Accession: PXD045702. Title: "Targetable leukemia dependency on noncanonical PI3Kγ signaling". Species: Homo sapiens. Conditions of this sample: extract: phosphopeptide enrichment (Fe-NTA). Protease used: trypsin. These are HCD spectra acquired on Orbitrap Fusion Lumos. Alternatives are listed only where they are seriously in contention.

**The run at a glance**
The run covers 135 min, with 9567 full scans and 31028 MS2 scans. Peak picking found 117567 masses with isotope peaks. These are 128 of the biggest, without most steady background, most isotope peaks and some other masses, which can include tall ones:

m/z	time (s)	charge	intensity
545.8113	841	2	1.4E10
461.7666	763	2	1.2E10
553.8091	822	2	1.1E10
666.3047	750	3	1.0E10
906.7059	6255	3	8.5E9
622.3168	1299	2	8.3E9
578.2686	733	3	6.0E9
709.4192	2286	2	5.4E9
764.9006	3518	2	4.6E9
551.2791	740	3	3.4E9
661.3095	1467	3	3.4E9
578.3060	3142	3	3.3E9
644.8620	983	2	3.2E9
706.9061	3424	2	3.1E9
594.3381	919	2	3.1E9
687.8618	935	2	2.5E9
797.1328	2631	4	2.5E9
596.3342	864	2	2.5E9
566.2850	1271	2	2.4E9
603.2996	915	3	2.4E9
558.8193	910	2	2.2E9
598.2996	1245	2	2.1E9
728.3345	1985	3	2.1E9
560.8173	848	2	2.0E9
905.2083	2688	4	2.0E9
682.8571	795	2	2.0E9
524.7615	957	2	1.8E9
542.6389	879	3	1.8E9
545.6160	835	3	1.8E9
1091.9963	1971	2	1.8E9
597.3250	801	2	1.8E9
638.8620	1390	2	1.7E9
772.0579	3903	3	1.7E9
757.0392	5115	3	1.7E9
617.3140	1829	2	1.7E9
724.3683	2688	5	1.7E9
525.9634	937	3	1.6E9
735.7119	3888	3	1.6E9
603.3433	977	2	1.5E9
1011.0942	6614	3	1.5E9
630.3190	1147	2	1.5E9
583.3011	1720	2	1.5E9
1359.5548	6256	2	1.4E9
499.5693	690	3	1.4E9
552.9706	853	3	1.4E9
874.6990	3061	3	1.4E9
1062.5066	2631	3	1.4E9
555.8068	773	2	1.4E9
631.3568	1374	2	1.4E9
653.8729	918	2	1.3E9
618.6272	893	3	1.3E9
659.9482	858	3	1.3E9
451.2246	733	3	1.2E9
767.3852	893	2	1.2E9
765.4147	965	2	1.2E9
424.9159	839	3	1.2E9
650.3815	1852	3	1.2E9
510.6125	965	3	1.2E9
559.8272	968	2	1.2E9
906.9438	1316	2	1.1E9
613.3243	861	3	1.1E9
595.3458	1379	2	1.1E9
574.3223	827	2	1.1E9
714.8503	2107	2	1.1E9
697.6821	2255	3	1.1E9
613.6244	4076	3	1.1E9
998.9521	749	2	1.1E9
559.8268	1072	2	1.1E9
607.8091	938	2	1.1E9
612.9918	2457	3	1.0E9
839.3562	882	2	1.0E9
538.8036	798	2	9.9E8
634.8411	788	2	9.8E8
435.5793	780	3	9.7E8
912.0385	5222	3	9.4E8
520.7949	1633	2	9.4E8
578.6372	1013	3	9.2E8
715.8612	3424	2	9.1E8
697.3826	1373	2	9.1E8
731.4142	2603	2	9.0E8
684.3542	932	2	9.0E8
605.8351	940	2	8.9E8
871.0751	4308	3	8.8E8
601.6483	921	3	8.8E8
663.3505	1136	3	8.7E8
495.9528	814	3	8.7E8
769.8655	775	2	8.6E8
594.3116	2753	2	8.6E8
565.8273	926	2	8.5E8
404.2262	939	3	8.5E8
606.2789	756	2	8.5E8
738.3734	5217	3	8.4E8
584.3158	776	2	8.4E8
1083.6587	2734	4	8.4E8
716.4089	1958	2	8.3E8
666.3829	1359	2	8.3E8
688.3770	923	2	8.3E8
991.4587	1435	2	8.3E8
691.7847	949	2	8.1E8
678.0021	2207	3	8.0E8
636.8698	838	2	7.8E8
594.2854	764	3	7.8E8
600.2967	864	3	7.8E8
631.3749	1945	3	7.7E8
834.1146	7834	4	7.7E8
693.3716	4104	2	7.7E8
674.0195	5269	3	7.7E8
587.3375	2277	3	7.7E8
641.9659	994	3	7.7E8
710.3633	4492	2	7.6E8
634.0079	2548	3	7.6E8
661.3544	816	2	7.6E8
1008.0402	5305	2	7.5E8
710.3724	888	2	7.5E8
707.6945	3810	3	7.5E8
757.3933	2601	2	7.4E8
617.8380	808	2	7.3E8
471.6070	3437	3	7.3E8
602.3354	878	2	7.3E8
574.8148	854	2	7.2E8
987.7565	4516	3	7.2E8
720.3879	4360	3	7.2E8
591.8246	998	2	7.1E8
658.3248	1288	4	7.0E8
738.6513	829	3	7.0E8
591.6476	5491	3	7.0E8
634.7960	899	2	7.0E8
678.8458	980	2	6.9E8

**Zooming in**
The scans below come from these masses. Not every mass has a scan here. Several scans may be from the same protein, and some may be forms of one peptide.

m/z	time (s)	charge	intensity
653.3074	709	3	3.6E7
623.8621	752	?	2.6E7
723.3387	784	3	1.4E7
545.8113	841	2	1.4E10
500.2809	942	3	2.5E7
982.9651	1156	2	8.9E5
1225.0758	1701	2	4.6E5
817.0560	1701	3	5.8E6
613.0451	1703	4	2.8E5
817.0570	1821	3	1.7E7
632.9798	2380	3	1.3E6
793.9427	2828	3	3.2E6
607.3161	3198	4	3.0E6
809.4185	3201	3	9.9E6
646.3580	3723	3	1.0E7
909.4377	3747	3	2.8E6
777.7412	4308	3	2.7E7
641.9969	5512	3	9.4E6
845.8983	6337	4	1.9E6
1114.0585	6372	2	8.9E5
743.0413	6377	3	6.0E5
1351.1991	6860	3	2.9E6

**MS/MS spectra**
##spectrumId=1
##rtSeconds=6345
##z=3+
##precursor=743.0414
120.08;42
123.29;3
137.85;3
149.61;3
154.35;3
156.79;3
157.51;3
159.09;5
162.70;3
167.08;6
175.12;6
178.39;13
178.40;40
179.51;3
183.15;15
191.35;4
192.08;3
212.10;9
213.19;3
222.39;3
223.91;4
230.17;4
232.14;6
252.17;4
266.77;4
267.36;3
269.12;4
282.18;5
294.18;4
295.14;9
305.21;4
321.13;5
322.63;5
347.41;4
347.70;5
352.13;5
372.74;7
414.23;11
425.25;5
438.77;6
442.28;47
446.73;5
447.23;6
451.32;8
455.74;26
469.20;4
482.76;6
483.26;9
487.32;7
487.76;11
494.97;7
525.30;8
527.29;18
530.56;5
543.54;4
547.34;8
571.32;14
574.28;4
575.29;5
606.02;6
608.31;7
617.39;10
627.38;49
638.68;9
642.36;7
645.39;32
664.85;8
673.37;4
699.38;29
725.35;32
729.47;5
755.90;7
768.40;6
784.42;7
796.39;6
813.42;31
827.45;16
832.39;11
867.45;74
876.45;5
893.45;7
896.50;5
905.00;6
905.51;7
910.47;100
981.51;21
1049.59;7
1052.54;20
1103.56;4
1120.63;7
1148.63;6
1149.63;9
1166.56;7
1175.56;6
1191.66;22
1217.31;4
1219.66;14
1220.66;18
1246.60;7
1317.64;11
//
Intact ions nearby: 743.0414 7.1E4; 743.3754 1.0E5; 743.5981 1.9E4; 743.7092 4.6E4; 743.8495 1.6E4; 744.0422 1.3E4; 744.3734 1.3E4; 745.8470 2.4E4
Annotated peaks: 120.08 F immonium; 175.12 y1; 212.10 internal-PN; 232.14 y2; 269.12 internal-PNG; 282.18 internal-PLA; 321.13 b2; 425.25 y4-NH3; 442.28 y4; 446.73 y9-H2O^2; 447.23 y9-NH3^2; 455.74 y9^2; 469.20 internal-PNGAE; 482.76 b8-H3PO4^2; 571.32 y5; 574.28 b4; 642.36 y6; 699.38 y7; 784.42 b6; 796.39 y8-NH3; 813.42 y8; 867.45 b7-H3PO4; 893.45 y9-NH3; 905.00 y18-H3PO4^2; 905.51 y18-H3PO4^2 iso1; 910.47 y9; 981.51 y10; 1052.54 y11; 1148.63 b10-H3PO4; 1175.56 b9; 1219.66 b11-H3PO4; 1220.66 b11-H3PO4 iso1; 1246.60 b10; 1317.64 b11
Top hit: [Acetyl]-MFPRPLT[Phospho]PLAAPNGAEPLGR
Probability correct: 99%
From: Carbohydrate sulfotransferase 14 (CHST14, Q8NCH0)

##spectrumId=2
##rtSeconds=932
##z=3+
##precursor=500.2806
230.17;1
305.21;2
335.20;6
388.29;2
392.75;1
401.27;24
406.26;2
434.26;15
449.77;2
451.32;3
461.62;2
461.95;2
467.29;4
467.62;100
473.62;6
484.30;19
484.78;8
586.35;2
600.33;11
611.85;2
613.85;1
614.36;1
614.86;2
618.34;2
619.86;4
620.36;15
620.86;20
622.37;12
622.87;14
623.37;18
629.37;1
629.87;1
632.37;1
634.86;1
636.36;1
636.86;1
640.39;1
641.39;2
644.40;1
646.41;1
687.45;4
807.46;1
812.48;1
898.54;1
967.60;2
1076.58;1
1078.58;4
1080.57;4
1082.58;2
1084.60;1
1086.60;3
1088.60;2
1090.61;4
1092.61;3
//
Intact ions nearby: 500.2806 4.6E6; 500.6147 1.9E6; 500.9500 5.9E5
Annotated peaks: 305.21 cleaved tag; 392.75 y4-NH3^2; 401.27 y4^2; 406.26 a1; 434.26 b1; 451.32 y1; 467.62 p-H3PO4^3; 484.30 y6-H3PO4^2; 600.33 b3-H3PO4; 687.45 y3-NH3; 967.60 y6-H3PO4
Top hit: [TMTpro]-EPS[Phospho]PPRK[TMTpro]
Probability correct: 98%
From: Zinc finger C3H1 domain-containing protein (ZFC3H1, O60293)

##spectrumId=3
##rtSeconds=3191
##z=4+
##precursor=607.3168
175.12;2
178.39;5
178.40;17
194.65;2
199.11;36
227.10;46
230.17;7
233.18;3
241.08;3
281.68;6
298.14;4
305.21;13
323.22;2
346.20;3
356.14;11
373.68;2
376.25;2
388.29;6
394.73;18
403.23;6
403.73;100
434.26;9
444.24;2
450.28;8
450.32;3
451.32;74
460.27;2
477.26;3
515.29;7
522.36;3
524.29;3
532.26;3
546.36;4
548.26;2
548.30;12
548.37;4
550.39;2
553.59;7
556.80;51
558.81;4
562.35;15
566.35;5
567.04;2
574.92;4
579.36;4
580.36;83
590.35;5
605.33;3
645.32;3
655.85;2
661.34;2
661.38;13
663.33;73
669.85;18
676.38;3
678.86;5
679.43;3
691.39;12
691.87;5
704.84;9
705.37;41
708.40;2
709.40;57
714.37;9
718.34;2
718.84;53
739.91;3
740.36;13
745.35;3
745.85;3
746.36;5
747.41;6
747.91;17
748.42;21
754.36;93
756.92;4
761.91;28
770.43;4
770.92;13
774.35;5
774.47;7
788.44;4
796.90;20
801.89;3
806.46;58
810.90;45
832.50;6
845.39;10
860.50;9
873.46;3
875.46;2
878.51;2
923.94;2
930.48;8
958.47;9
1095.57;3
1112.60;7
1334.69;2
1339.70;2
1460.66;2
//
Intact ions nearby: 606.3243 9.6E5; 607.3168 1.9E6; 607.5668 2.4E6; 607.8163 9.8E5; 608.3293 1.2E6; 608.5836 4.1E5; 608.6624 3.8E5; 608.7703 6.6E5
Annotated peaks: 199.11 internal-PE-CO; 227.10 internal-PE; 281.68 y2-H2O^2; 298.14 internal-PEA; 305.21 cleaved tag; 346.20 y3-H2O^2; 356.14 internal-PEE; 394.73 y4-H2O^2; 403.73 y4^2; 434.26 b1; 451.32 y1; 460.27 y5^2; 515.29 b6^2; 548.26 internal-PLRT[Phospho]; 548.30 b2; 556.80 b7-H3PO4^2; 562.35 y2-H2O; 580.36 y2; 605.33 b8-H3PO4^2; 645.32 b3-H2O; 663.33 b3; 669.85 b9-H3PO4^2; 691.39 y3-H2O; 705.37 b10-H3PO4^2; 709.40 y3; 718.84 b9^2; 745.35 b10-H2O^2; 745.85 b10-H2O^2 iso1; 746.36 b10-H2O^2 iso2; 754.36 b10^2; 761.91 b11-H3PO4^2; 774.35 internal-PLRT[Phospho]PE; 788.44 y4-H2O; 801.89 b11-H2O^2; 806.46 y4; 810.90 b11^2; 873.46 b5; 923.94 b13^2; 1112.60 b7-H3PO4
Top hit: [TMTpro]-ENDPLRT[Phospho]PEALPEEK[TMTpro]
Probability correct: 99%
From: Zinc finger C3H1 domain-containing protein (ZFC3H1, O60293)

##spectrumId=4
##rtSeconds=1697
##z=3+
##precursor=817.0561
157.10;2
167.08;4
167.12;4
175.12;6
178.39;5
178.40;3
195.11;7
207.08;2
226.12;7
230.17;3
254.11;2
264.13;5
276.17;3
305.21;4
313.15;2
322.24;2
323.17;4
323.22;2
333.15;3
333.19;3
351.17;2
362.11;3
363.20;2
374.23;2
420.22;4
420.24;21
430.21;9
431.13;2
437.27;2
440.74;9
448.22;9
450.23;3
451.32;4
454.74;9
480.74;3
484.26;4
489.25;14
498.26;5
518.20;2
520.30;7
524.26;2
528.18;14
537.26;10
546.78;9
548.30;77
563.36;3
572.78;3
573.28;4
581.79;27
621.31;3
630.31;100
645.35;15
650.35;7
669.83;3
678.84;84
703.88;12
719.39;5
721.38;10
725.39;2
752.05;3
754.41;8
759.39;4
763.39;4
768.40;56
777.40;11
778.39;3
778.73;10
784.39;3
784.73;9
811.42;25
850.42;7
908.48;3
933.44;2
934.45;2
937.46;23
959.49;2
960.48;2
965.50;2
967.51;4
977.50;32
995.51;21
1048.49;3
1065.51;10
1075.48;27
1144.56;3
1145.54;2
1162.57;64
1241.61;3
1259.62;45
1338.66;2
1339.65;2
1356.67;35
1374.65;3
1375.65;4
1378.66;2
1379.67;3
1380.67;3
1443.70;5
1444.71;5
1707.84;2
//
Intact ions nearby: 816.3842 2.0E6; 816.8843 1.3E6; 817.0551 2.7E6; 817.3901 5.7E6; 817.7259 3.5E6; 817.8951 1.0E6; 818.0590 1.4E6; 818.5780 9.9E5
Annotated peaks: 167.12 internal-PP-CO; 175.12 y1; 195.11 internal-PP; 226.12 internal-QP; 305.21 cleaved tag; 313.15 internal-PQS; 323.17 internal-QPP; 362.11 internal-PPS[Phospho]; 363.20 y3; 420.22 internal-PPPQ; 420.24 b1; 450.23 y4; 520.30 a2; 524.26 y10-H2O^2; 537.26 y5; 548.30 b2; 572.78 y11-H2O^2; 573.28 y11-NH3^2; 581.79 y11^2; 621.31 y12-H2O^2; 630.31 y12^2; 645.35 b3; 650.35 y6; 669.83 y13-H2O^2; 678.84 y13^2; 721.38 y7; 784.39 p-H3PO4^3; 784.73 p-H3PO4^3 iso1; 811.42 b5-H3PO4; 850.42 y8; 908.48 b6-H3PO4; 937.46 y9; 995.51 b7-H3PO4; 1048.49 y10-NH3; 1065.51 y10; 1075.48 b7-H2O; 1144.56 y11-H2O; 1145.54 y11-NH3; 1162.57 y11; 1241.61 y12-H2O; 1259.62 y12; 1338.66 y13-H2O; 1339.65 y13-NH3; 1356.67 y13; 1443.70 y14; 1444.71 y14 iso1
Top hit: [TMTpro]-DQPPS[Phospho]PSPPPQSEALSSTSR
Probability correct: 99%
From: Vacuolar fusion protein MON1 homolog B (MON1B, Q7L1V2)

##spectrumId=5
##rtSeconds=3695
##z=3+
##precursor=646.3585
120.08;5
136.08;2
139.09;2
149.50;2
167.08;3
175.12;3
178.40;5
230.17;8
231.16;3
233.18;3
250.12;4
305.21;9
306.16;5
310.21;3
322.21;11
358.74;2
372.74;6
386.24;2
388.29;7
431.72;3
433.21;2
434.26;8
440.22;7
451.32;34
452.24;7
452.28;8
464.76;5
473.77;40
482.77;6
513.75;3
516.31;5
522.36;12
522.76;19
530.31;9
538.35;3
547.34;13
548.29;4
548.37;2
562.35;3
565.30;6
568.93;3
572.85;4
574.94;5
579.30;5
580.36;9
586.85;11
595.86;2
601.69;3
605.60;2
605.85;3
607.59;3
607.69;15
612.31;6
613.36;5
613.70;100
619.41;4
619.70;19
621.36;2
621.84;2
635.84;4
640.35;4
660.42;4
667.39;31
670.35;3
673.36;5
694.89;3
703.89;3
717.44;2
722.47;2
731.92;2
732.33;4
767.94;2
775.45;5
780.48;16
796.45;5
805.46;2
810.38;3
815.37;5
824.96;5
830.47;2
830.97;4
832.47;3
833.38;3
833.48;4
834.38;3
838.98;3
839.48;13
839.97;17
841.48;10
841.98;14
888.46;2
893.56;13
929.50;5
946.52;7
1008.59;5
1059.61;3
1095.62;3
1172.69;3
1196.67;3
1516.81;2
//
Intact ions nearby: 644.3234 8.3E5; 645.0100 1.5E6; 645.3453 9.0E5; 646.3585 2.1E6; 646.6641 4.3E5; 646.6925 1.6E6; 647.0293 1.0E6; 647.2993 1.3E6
Annotated peaks: 231.16 b1^2; 305.21 cleaved tag; 322.21 b3-H3PO4^2; 372.74 b4-H3PO4^2; 451.32 y1; 473.77 b6-H3PO4^2; 513.75 b6-H2O^2; 522.76 b6^2; 530.31 b7-H3PO4^2; 562.35 y2-H2O; 579.30 b7^2; 580.36 y2; 586.85 b8-H3PO4^2; 613.70 p-H3PO4^3; 635.84 b8^2; 640.35 p-H2O^3; 667.39 y3; 670.35 b9-H2O^2; 694.89 b10-H3PO4^2; 780.48 y4; 893.56 y5; 946.52 b6-H3PO4; 1008.59 y6; 1059.61 b7-H3PO4; 1095.62 y7; 1172.69 b8-H3PO4; 1196.67 y8
Top hit: [TMTpro]-RIS[Phospho]TSDILSEK[TMTpro]
Probability correct: 98%
From: Zinc finger C3H1 domain-containing protein (ZFC3H1, O60293)

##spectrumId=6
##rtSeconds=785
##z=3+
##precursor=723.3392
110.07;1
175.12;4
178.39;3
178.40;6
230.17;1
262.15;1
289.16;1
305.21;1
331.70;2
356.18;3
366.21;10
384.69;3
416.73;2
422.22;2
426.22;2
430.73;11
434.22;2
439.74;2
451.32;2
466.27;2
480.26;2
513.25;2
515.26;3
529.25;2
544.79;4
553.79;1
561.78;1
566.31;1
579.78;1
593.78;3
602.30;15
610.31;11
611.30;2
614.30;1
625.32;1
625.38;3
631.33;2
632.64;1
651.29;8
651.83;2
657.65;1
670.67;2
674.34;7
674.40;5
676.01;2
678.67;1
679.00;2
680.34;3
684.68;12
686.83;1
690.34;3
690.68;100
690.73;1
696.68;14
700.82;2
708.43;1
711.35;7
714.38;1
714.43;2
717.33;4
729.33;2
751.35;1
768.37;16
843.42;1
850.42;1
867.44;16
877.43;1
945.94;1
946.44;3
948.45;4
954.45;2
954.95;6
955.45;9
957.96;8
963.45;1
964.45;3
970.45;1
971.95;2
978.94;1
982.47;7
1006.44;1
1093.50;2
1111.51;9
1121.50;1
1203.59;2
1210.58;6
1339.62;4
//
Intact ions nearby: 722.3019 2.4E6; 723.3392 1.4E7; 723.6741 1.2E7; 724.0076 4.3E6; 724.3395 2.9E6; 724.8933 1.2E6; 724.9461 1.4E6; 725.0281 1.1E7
Annotated peaks: 110.07 H immonium; 175.12 y1; 289.16 y2; 305.21 cleaved tag; 331.70 b3^2; 356.18 y6^2; 366.21 b4-H3PO4^2; 384.69 y7^2; 426.22 y3; 430.73 b5-H3PO4^2; 434.22 y8^2; 480.26 b6-H3PO4^2; 513.25 y4; 529.25 b6^2; 544.79 b7-H3PO4^2; 593.78 b7^2; 602.30 b8-H3PO4^2; 614.30 y5; 651.29 b8^2; 651.83 b9-H3PO4^2; 680.34 b10-H3PO4^2; 690.68 p-H3PO4^3; 700.82 b9^2; 711.35 y6; 717.33 p-H2O^3; 729.33 b10^2; 751.35 y7-NH3; 768.37 y7; 850.42 y8-NH3; 867.44 y8; 964.45 y9-H2O; 982.47 y9; 1093.50 y10-H2O; 1111.51 y10; 1203.59 b8-H3PO4; 1210.58 y11; 1339.62 y12
Top hit: [TMTpro]-RSNS[Phospho]EVEDVGPTSHNR
Probability correct: 80%
Alternatives: [TMTpro]-RS[Phospho]NSEVEDVGPTSHNR 15%
The peaks do not settle the modification site.
From: Probable ATP-dependent RNA helicase DDX10 (DDX10, Q13206)

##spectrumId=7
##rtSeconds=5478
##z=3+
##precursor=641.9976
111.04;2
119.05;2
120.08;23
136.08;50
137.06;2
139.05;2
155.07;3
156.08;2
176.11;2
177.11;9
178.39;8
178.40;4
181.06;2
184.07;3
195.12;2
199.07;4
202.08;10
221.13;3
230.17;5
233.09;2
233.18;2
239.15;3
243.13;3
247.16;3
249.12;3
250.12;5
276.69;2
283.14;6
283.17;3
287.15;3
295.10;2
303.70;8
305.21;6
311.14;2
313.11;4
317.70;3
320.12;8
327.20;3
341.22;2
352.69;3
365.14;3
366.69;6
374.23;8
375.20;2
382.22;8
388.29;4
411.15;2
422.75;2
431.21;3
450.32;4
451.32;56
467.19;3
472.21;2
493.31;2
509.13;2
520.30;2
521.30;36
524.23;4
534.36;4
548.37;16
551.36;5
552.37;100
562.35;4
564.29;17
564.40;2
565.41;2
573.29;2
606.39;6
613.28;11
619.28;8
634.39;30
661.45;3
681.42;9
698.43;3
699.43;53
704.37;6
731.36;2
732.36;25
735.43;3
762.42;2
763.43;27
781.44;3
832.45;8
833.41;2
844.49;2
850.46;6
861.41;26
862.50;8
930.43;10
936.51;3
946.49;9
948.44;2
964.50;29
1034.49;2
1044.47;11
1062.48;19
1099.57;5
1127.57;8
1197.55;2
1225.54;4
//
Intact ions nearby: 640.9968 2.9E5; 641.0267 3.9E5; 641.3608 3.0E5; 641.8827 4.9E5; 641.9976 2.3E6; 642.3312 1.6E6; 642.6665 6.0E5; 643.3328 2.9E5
Annotated peaks: 120.08 F immonium; 136.08 Y immonium; 184.07 internal-SN-H2O; 202.08 internal-SN; 221.13 internal-FT-CO; 243.13 internal-LE; 249.12 internal-FT; 276.69 y2^2; 283.14 internal-YF-CO; 305.21 cleaved tag; 311.14 internal-YF; 341.22 y3-H2O^2; 365.14 internal-SNY; 422.75 y4-H2O^2; 451.32 y1; 472.21 b1; 521.30 b2-H3PO4; 534.36 y2-H2O; 552.37 y2; 619.28 b2; 634.39 b3-H3PO4; 681.42 y3-H2O; 699.43 y3; 704.37 a3; 732.36 b3; 763.43 b4-H3PO4; 833.41 a4; 844.49 y4-H2O; 850.46 b5-H3PO4; 861.41 b4; 862.50 y4; 930.43 b5-H2O; 948.44 b5; 964.50 b6-H3PO4; 1034.49 a6; 1044.47 b6-H2O; 1062.48 b6; 1127.57 b7-H3PO4; 1197.55 a7; 1225.54 b7
Top hit: [TMTpro]-S[Phospho]FLESNYFTK[TMTpro]
Probability correct: 99%
From: Zinc finger C3H1 domain-containing protein (ZFC3H1, O60293)

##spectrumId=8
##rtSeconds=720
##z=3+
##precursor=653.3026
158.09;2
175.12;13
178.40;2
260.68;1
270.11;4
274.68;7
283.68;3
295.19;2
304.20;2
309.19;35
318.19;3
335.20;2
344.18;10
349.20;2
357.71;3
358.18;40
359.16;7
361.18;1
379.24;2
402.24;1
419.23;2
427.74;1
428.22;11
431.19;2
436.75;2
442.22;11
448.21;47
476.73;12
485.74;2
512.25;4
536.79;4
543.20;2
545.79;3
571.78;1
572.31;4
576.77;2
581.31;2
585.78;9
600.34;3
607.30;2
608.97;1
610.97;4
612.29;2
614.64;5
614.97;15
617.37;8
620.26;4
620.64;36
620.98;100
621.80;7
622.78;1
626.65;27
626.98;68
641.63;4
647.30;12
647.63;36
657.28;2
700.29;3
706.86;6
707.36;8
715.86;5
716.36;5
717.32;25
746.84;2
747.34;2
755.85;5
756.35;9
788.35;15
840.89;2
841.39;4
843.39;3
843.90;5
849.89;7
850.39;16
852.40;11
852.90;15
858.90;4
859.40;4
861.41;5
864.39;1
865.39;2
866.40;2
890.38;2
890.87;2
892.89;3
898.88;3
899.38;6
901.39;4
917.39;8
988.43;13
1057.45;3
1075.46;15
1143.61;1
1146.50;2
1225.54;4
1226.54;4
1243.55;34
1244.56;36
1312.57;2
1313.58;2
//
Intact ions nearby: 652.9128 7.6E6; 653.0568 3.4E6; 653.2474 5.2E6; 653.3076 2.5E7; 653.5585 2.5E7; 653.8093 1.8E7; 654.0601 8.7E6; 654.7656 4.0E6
Annotated peaks: 158.09 y1-NH3; 175.12 y1; 270.11 internal-PGD; 274.68 b2^2; 309.19 b3-H3PO4^2; 357.71 b4-H3PO4^2; 358.18 b3^2; 359.16 y7^2; 361.18 y3; 431.19 y4-NH3; 436.75 b6-H3PO4^2; 442.22 b5^2; 448.21 y4; 476.73 b6-H2O^2; 485.74 b6^2; 512.25 b7-H2O^2; 536.79 b8-H3PO4^2; 543.20 internal-PGDSGE; 572.31 b9-H3PO4^2; 576.77 b8-H2O^2; 585.78 b8^2; 612.29 b9-H2O^2; 617.37 b3-H3PO4; 620.26 y6; 620.64 p-H3PO4^3; 647.30 p-H2O^3; 700.29 y7-NH3; 706.86 b12-H3PO4^2; 707.36 b12-H3PO4^2 iso1; 717.32 y7; 746.84 b12-H2O^2; 747.34 b12-H2O^2 iso1; 755.85 b12^2; 756.35 b12^2 iso1; 788.35 y8; 866.40 b5-NH3; 899.38 y9-H2O; 917.39 y9; 988.43 y10; 1057.45 y11-H2O; 1075.46 y11; 1143.61 b9-H3PO4; 1146.50 y12; 1225.54 y13-H2O; 1226.54 y13-H2O iso1; 1243.55 y13; 1244.56 y13 iso1; 1312.57 y14-H3PO4; 1313.58 y14-H3PO4 iso1
Top hit: [TMTpro]-SRS[Phospho]PASAEAPGDSGER
Probability correct: 98%
From: Zinc finger protein 511 (ZNF511, Q8NB15)

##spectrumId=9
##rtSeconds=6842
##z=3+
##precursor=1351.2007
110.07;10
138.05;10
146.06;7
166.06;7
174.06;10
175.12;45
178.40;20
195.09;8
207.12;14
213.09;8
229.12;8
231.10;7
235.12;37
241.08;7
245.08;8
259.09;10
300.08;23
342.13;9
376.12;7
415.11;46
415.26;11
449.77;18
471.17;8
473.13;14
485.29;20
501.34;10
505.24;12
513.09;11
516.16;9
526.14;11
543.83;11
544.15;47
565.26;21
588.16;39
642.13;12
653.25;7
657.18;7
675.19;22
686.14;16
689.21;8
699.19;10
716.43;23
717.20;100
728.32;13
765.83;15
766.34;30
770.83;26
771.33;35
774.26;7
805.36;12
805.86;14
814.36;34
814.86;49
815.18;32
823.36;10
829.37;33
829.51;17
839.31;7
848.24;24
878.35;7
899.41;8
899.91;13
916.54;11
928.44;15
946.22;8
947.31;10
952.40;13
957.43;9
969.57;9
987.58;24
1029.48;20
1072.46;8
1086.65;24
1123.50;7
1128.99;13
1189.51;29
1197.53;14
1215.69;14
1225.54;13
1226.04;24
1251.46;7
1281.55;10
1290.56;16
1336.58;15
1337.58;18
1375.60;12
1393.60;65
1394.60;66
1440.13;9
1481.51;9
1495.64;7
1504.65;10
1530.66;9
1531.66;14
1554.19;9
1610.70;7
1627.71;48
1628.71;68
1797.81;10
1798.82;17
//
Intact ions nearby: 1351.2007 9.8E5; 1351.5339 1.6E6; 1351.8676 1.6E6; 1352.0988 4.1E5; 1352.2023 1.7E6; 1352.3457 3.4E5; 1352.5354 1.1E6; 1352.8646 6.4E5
Annotated peaks: 110.07 H immonium; 146.06 a1; 174.06 b1; 175.12 y1; 376.12 internal-DEM; 473.13 b4-H3PO4; 513.09 internal-DS[Phospho]DD; 565.26 y5; 588.16 b5-H3PO4; 686.14 b5; 717.20 b6-H3PO4; 728.32 y6; 765.83 y13^2; 805.36 y14-H2O^2; 805.86 y14-H2O^2 iso1; 814.36 y14^2; 814.86 y14^2 iso1; 815.18 b6; 829.37 y7; 848.24 b7-H3PO4; 899.41 y16^2; 899.91 y16^2 iso1; 928.44 y8; 946.22 b7; 947.31 b8-H3PO4; 1029.48 y9; 1189.51 y10; 1225.54 y22^2; 1226.04 y22^2 iso1; 1281.55 y23-NH3^2; 1336.58 y11; 1337.58 y11 iso1; 1393.60 y12; 1394.60 y12 iso1; 1495.64 y27-NH3^2; 1530.66 y13; 1531.66 y13 iso1; 1610.70 y14-NH3; 1627.71 y14; 1628.71 y14 iso1; 1797.81 y16; 1798.82 y16 iso1
Top hit: [Acetyl]-MDS[Phospho]DDEMVEEAVEGHLDDDGLPHGFC[Carbamidomethyl]TVTYSSTDR
Probability correct: 99%
From: Histone-lysine N-methyltransferase SETD7 (SETD7, Q8WTS6)

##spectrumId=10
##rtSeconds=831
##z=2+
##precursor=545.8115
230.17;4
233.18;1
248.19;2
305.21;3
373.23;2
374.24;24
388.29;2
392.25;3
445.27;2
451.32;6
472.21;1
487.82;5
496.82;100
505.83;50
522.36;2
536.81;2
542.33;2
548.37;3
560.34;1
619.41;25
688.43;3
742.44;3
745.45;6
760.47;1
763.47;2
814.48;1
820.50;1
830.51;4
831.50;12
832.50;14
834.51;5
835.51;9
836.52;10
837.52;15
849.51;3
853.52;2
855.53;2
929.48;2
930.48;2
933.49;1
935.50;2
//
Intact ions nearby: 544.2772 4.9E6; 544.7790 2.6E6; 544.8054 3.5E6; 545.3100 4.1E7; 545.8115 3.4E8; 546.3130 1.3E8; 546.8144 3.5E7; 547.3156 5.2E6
Annotated peaks: none made
Top hit: unknown

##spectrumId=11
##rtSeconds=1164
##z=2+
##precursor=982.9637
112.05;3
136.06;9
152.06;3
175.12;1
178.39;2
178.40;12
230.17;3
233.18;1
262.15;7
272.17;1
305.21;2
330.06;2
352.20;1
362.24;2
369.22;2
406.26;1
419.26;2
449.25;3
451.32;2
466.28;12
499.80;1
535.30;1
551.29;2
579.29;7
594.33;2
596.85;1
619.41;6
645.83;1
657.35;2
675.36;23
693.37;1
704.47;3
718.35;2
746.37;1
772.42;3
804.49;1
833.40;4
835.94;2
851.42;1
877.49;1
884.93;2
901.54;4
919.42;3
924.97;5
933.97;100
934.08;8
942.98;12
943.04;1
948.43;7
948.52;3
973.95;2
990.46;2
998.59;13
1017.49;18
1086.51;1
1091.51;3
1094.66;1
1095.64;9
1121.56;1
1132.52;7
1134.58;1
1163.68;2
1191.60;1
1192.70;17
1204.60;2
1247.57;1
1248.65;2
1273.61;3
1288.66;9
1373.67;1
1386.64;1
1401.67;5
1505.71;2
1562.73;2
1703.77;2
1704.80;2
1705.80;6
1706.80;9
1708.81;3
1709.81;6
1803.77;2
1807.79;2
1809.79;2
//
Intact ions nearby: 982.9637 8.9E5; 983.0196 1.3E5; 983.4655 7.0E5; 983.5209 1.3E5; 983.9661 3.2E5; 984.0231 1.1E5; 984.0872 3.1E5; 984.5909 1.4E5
Annotated peaks: 175.12 y1; 272.17 y2; 305.21 cleaved tag; 352.20 y3-NH3; 362.24 b1; 369.22 y3; 419.26 b2; 449.25 y4-NH3; 466.28 y4; 551.29 a3; 579.29 b3; 594.33 y5; 877.49 y8-H3PO4; 919.42 b7; 933.97 p-H3PO4^2; 948.52 y9-H3PO4; 973.95 p-H2O^2; 990.46 b8; 1091.51 b9; 1134.58 y11-H3PO4; 1191.60 y12-H3PO4; 1204.60 b10; 1273.61 b11-H3PO4; 1288.66 y13-H3PO4; 1386.64 y13; 1401.67 b12-H3PO4; 1505.71 y15-H3PO4
Top hit: [TMTpro]-GGC[Carbamidomethyl]PGGEATLS[Phospho]QPPPR
Probability correct: 99%
From: Transcription factor BTF3 (BTF3, P20290)

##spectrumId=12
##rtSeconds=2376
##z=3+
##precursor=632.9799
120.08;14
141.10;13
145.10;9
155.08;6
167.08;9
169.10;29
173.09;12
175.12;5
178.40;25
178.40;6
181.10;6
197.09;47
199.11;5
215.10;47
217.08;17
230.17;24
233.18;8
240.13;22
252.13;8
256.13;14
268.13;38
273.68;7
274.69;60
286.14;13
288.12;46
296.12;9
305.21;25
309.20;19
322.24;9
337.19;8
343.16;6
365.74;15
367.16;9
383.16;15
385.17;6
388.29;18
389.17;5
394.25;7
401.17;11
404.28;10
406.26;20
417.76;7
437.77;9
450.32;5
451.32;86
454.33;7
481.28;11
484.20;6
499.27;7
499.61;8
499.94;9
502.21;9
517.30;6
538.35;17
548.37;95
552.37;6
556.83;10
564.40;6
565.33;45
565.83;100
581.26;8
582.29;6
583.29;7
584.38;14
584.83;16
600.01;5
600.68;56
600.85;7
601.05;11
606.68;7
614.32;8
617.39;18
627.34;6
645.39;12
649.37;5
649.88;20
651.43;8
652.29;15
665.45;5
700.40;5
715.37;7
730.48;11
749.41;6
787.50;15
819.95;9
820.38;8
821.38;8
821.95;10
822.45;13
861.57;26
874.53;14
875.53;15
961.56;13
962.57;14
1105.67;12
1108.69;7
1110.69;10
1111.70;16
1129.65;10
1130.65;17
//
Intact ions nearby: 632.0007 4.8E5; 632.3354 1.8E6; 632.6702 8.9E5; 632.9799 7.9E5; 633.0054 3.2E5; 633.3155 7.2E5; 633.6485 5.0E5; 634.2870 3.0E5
Annotated peaks: 141.10 internal-PA-CO; 145.10 internal-TA-CO; 155.08 internal-TA-H2O; 169.10 internal-PA; 173.09 internal-TA; 181.10 internal-TP-H2O; 197.09 b2-H2O; 199.11 internal-TP; 215.10 b2; 217.08 internal-DT; 240.13 internal-APA; 256.13 internal-PAS; 268.13 b3-H2O; 274.69 y2^2; 286.14 b3; 288.12 internal-TAD; 305.21 cleaved tag; 309.20 y3-H3PO4^2; 337.19 internal-PAPA; 343.16 internal-PASS; 365.74 y4-H3PO4^2; 383.16 b4-H2O; 385.17 internal-ADTP; 389.17 internal-TADT; 394.25 y5-H3PO4^2; 401.17 b4; 437.77 y6-H3PO4^2; 451.32 y1; 481.28 y7-H3PO4^2; 484.20 b5-H2O; 502.21 b5; 548.37 y2; 565.33 y9-H3PO4^2; 581.26 b6-H2O; 600.85 y10-H3PO4^2; 614.32 y9^2; 617.39 y3-H3PO4; 649.37 y11-H3PO4^2; 652.29 b7-H2O; 715.37 y3; 730.48 y4-H3PO4; 787.50 y5-H3PO4; 820.38 b9-H2O; 874.53 y6-H3PO4; 875.53 y6-H3PO4 iso1; 961.56 y7-H3PO4; 962.57 y7-H3PO4 iso1; 1129.65 y9-H3PO4
Top hit: [Acetyl]-ATADTPAPASSGLS[Phospho]PK[TMTpro]
Probability correct: 99%
From: Zinc finger C3H1 domain-containing protein (ZFC3H1, O60293)

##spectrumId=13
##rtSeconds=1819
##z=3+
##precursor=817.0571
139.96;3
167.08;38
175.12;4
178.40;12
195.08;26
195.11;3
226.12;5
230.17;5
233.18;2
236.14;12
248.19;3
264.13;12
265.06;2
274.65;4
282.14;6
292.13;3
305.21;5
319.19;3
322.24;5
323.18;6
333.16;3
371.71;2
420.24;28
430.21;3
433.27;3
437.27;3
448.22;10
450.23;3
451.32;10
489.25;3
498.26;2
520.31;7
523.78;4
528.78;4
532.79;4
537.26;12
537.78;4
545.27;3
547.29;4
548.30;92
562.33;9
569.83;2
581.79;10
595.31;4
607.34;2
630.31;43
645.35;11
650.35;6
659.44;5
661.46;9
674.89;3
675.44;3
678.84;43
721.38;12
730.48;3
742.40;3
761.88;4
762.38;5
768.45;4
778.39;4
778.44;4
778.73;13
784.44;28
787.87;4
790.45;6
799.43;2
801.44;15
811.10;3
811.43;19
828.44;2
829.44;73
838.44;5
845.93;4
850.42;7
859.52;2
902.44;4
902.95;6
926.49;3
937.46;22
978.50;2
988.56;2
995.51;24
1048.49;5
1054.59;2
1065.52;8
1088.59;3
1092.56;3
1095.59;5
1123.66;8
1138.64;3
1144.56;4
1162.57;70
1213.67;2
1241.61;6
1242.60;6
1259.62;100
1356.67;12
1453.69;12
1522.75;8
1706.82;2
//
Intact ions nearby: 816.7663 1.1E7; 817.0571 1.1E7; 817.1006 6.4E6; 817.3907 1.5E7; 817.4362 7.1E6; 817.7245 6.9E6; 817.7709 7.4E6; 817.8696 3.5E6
The same precursor as scan 4, but 2 min later. A modification may sit on another residue here, which would move the fragments between the two sites. The peaks in common include scan 4's y9, y10, y11, y11^2, y12, y12^2, y13 and y13^2.
Annotated peaks: 175.12 y1; 195.11 internal-PP; 226.12 internal-QP; 264.13 internal-PPS-H2O; 265.06 internal-PS[Phospho]; 282.14 internal-PPS; 305.21 cleaved tag; 420.24 b1; 450.23 y4; 520.31 a2; 537.26 y5; 548.30 b2; 581.79 y11^2; 630.31 y12^2; 645.35 b3; 650.35 y6; 678.84 y13^2; 721.38 y7; 742.40 b4; 761.88 y15-H3PO4^2; 762.38 y15-H3PO4^2 iso1; 801.44 a5; 811.43 b5-H2O; 829.44 b5; 850.42 y8; 902.44 y18-H3PO4^2; 902.95 y18-H3PO4^2 iso1; 926.49 b6; 937.46 y9; 995.51 b7-H3PO4; 1048.49 y10-NH3; 1065.52 y10; 1092.56 b8-H3PO4; 1144.56 y11-H2O; 1162.57 y11; 1241.61 y12-H2O; 1242.60 y12-NH3; 1259.62 y12; 1356.67 y13; 1522.75 y15-H3PO4; 1706.82 y17-H3PO4
Top hit: [TMTpro]-DQPPSPS[Phospho]PPPQSEALSSTSR
Probability correct: 99%
From: Vacuolar fusion protein MON1 homolog B (MON1B, Q7L1V2)

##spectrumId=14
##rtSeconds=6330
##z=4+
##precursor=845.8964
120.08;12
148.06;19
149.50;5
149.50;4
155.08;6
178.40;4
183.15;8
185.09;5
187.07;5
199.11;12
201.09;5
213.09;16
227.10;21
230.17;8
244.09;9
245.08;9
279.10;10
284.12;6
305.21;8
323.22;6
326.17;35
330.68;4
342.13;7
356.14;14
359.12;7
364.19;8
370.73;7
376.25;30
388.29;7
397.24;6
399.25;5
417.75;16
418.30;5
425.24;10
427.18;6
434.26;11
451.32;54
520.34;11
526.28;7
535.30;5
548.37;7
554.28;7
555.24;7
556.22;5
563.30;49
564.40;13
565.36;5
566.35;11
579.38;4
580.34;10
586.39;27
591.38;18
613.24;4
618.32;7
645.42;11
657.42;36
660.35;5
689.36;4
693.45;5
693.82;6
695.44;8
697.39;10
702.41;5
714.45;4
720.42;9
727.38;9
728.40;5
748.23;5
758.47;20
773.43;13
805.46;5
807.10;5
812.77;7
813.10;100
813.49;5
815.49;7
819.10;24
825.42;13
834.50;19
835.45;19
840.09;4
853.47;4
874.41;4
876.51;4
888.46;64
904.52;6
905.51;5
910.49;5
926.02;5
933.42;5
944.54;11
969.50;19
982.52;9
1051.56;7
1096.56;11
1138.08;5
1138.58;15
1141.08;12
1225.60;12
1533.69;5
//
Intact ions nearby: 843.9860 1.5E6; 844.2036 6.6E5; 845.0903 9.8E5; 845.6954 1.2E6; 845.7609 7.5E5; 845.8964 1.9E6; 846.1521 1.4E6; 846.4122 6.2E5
Annotated peaks: 120.08 F immonium; 305.21 cleaved tag; 326.17 internal-EVP; 376.25 b1; 425.24 internal-VPDL; 451.32 y1; 520.34 y2-H3PO4; 554.28 internal-PDLVE; 586.39 b3; 591.38 y3-H3PO4; 618.32 y2; 657.42 b4; 689.36 y3; 720.42 y4-H3PO4; 758.47 b5; 815.49 b6; 825.42 y12-H3PO4^2; 835.45 y5-H3PO4; 874.41 y12^2; 933.42 y5; 944.54 b7; 982.52 y6-H3PO4; 1096.56 y7-H3PO4; 1225.60 y8-H3PO4; 1533.69 b12
Top hit: [TMTpro]-APLATGEDDDDEVPDLVENFDEAS[Phospho]K[TMTpro] via the M+1 peak
Probability correct: 99%
From: Transcription factor BTF3 (BTF3, P20290)

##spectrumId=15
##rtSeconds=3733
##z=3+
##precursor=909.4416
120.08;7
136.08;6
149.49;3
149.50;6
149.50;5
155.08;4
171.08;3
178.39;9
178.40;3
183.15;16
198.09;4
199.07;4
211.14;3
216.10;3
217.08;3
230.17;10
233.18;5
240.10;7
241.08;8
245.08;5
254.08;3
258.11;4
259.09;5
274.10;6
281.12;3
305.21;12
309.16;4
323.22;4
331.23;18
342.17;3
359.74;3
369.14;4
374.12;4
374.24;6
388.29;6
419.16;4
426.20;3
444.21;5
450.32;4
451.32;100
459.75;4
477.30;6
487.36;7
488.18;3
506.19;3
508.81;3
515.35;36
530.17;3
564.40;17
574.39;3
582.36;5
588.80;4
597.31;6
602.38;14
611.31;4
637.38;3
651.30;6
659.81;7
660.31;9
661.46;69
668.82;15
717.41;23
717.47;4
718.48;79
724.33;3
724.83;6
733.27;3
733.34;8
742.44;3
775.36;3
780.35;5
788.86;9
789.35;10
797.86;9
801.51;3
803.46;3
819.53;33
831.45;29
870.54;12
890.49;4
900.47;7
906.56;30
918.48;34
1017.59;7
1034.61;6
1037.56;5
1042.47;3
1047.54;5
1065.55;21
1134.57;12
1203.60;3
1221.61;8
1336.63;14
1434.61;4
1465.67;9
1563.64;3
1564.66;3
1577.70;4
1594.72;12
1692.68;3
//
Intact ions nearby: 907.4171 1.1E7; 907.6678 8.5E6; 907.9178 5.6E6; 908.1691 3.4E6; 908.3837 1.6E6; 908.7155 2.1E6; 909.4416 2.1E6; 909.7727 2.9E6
Annotated peaks: 120.08 F immonium; 155.08 internal-GP; 183.15 internal-PI-CO; 198.09 internal-QS-H2O; 211.14 internal-PI; 216.10 internal-QS; 217.08 internal-DE-CO; 240.10 internal-EQ-H2O; 241.08 internal-EE-H2O; 245.08 internal-DE; 258.11 internal-EQ; 259.09 internal-EE; 305.21 cleaved tag; 331.23 y3^2; 359.74 y4^2; 374.12 internal-DEE; 451.32 y1; 487.36 a2; 508.81 y7-H2O^2; 515.35 b2; 564.40 y2; 574.39 a3; 602.38 b3; 661.46 y3; 717.41 b4; 718.48 y4; 801.51 y5-H2O; 803.46 a5; 819.53 y5; 831.45 b5; 890.49 a6; 900.47 b6-H2O; 906.56 y6; 918.48 b6; 1017.59 y7-NH3; 1034.61 y7; 1037.56 a7; 1047.54 b7-H2O; 1065.55 b7; 1134.57 b8-H3PO4; 1221.61 b9-H3PO4; 1336.63 b10-H3PO4; 1434.61 b10; 1465.67 b11-H3PO4; 1563.64 b11; 1594.72 b12-H3PO4; 1692.68 b12
Top hit: [TMTpro]-PISDNSFS[Phospho]SDEEQSTGPIK[TMTpro]
Probability correct: 65%
Alternatives: [TMTpro]-PISDNSFSS[Phospho]DEEQSTGPIK[TMTpro] 35%
The peaks do not settle the modification site.
From: Zinc finger C3H1 domain-containing protein (ZFC3H1, O60293)

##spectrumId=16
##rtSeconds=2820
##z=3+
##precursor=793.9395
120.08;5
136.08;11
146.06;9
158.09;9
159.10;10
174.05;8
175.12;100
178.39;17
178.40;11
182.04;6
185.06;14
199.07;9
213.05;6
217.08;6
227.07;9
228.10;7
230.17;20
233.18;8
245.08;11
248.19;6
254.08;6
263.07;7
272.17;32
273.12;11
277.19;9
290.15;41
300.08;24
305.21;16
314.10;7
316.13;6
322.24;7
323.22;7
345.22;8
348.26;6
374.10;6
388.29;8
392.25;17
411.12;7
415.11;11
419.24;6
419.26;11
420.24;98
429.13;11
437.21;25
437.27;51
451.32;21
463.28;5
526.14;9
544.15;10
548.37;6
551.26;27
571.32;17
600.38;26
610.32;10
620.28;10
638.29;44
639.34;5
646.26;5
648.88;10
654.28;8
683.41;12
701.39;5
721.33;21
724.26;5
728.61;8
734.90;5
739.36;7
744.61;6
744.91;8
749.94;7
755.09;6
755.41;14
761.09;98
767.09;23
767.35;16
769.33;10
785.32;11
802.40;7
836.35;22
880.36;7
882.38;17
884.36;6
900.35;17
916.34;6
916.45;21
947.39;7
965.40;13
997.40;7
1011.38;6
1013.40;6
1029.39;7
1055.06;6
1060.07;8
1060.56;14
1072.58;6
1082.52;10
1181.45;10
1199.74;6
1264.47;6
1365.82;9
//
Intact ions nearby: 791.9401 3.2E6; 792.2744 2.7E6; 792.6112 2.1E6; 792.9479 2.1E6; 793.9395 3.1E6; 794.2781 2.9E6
Annotated peaks: none made
Top hit: unknown

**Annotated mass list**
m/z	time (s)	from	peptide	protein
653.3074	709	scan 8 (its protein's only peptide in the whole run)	[TMTpro]-SRS[Phospho]PASAEAPGDSGER	ZNF511 (rests on one peptide)
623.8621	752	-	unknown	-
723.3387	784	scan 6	[TMTpro]-RSNS[Phospho]EVEDVGPTSHNR (site uncertain)	DDX10
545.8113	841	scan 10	unknown	-
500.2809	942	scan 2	[TMTpro]-EPS[Phospho]PPRK[TMTpro]	ZFC3H1
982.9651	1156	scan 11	[TMTpro]-GGC[Carbamidomethyl]PGGEATLS[Phospho]QPPPR	BTF3
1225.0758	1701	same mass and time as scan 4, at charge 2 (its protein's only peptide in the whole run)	[TMTpro]-DQPPS[Phospho]PSPPPQSEALSSTSR	MON1B (rests on one peptide)
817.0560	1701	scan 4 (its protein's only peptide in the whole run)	[TMTpro]-DQPPS[Phospho]PSPPPQSEALSSTSR	MON1B (rests on one peptide)
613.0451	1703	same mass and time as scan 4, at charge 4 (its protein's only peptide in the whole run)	[TMTpro]-DQPPS[Phospho]PSPPPQSEALSSTSR	MON1B (rests on one peptide)
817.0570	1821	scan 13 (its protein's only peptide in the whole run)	[TMTpro]-DQPPSPS[Phospho]PPPQSEALSSTSR	MON1B (rests on one peptide)
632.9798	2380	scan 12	[Acetyl]-ATADTPAPASSGLS[Phospho]PK[TMTpro]	ZFC3H1
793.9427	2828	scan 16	unknown	-
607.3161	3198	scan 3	[TMTpro]-ENDPLRT[Phospho]PEALPEEK[TMTpro]	ZFC3H1
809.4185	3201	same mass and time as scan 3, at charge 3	[TMTpro]-ENDPLRT[Phospho]PEALPEEK[TMTpro]	ZFC3H1
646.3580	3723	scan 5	[TMTpro]-RIS[Phospho]TSDILSEK[TMTpro]	ZFC3H1
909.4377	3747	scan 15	[TMTpro]-PISDNSFS[Phospho]SDEEQSTGPIK[TMTpro] (site uncertain)	ZFC3H1
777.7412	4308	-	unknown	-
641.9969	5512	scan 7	[TMTpro]-S[Phospho]FLESNYFTK[TMTpro]	ZFC3H1
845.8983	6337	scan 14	[TMTpro]-APLATGEDDDDEVPDLVENFDEAS[Phospho]K[TMTpro] via the M+1 peak	BTF3
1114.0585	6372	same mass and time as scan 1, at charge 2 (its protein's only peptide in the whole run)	[Acetyl]-MFPRPLT[Phospho]PLAAPNGAEPLGR	CHST14 (rests on one peptide)
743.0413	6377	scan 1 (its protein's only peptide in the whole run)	[Acetyl]-MFPRPLT[Phospho]PLAAPNGAEPLGR	CHST14 (rests on one peptide)
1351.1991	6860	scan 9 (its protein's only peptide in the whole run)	[Acetyl]-MDS[Phospho]DDEMVEEAVEGHLDDDGLPHGFC[Carbamidomethyl]TVTYSSTDR	SETD7 (rests on one peptide)

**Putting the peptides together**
- Scans 2, 3, 5, 7, 12 and 15: 6 peptides of Zinc finger C3H1 domain-containing protein (ZFC3H1, O60293). These scans cover residues 2-17, 192-198, 350-360, 760-774, 1046-1055 and 1296-1314 of its 1989 residues.
- Scans 11 and 14: 2 peptides of Transcription factor BTF3 (BTF3, P20290). These scans cover residues 20-35 and 178-202 of its 206 residues.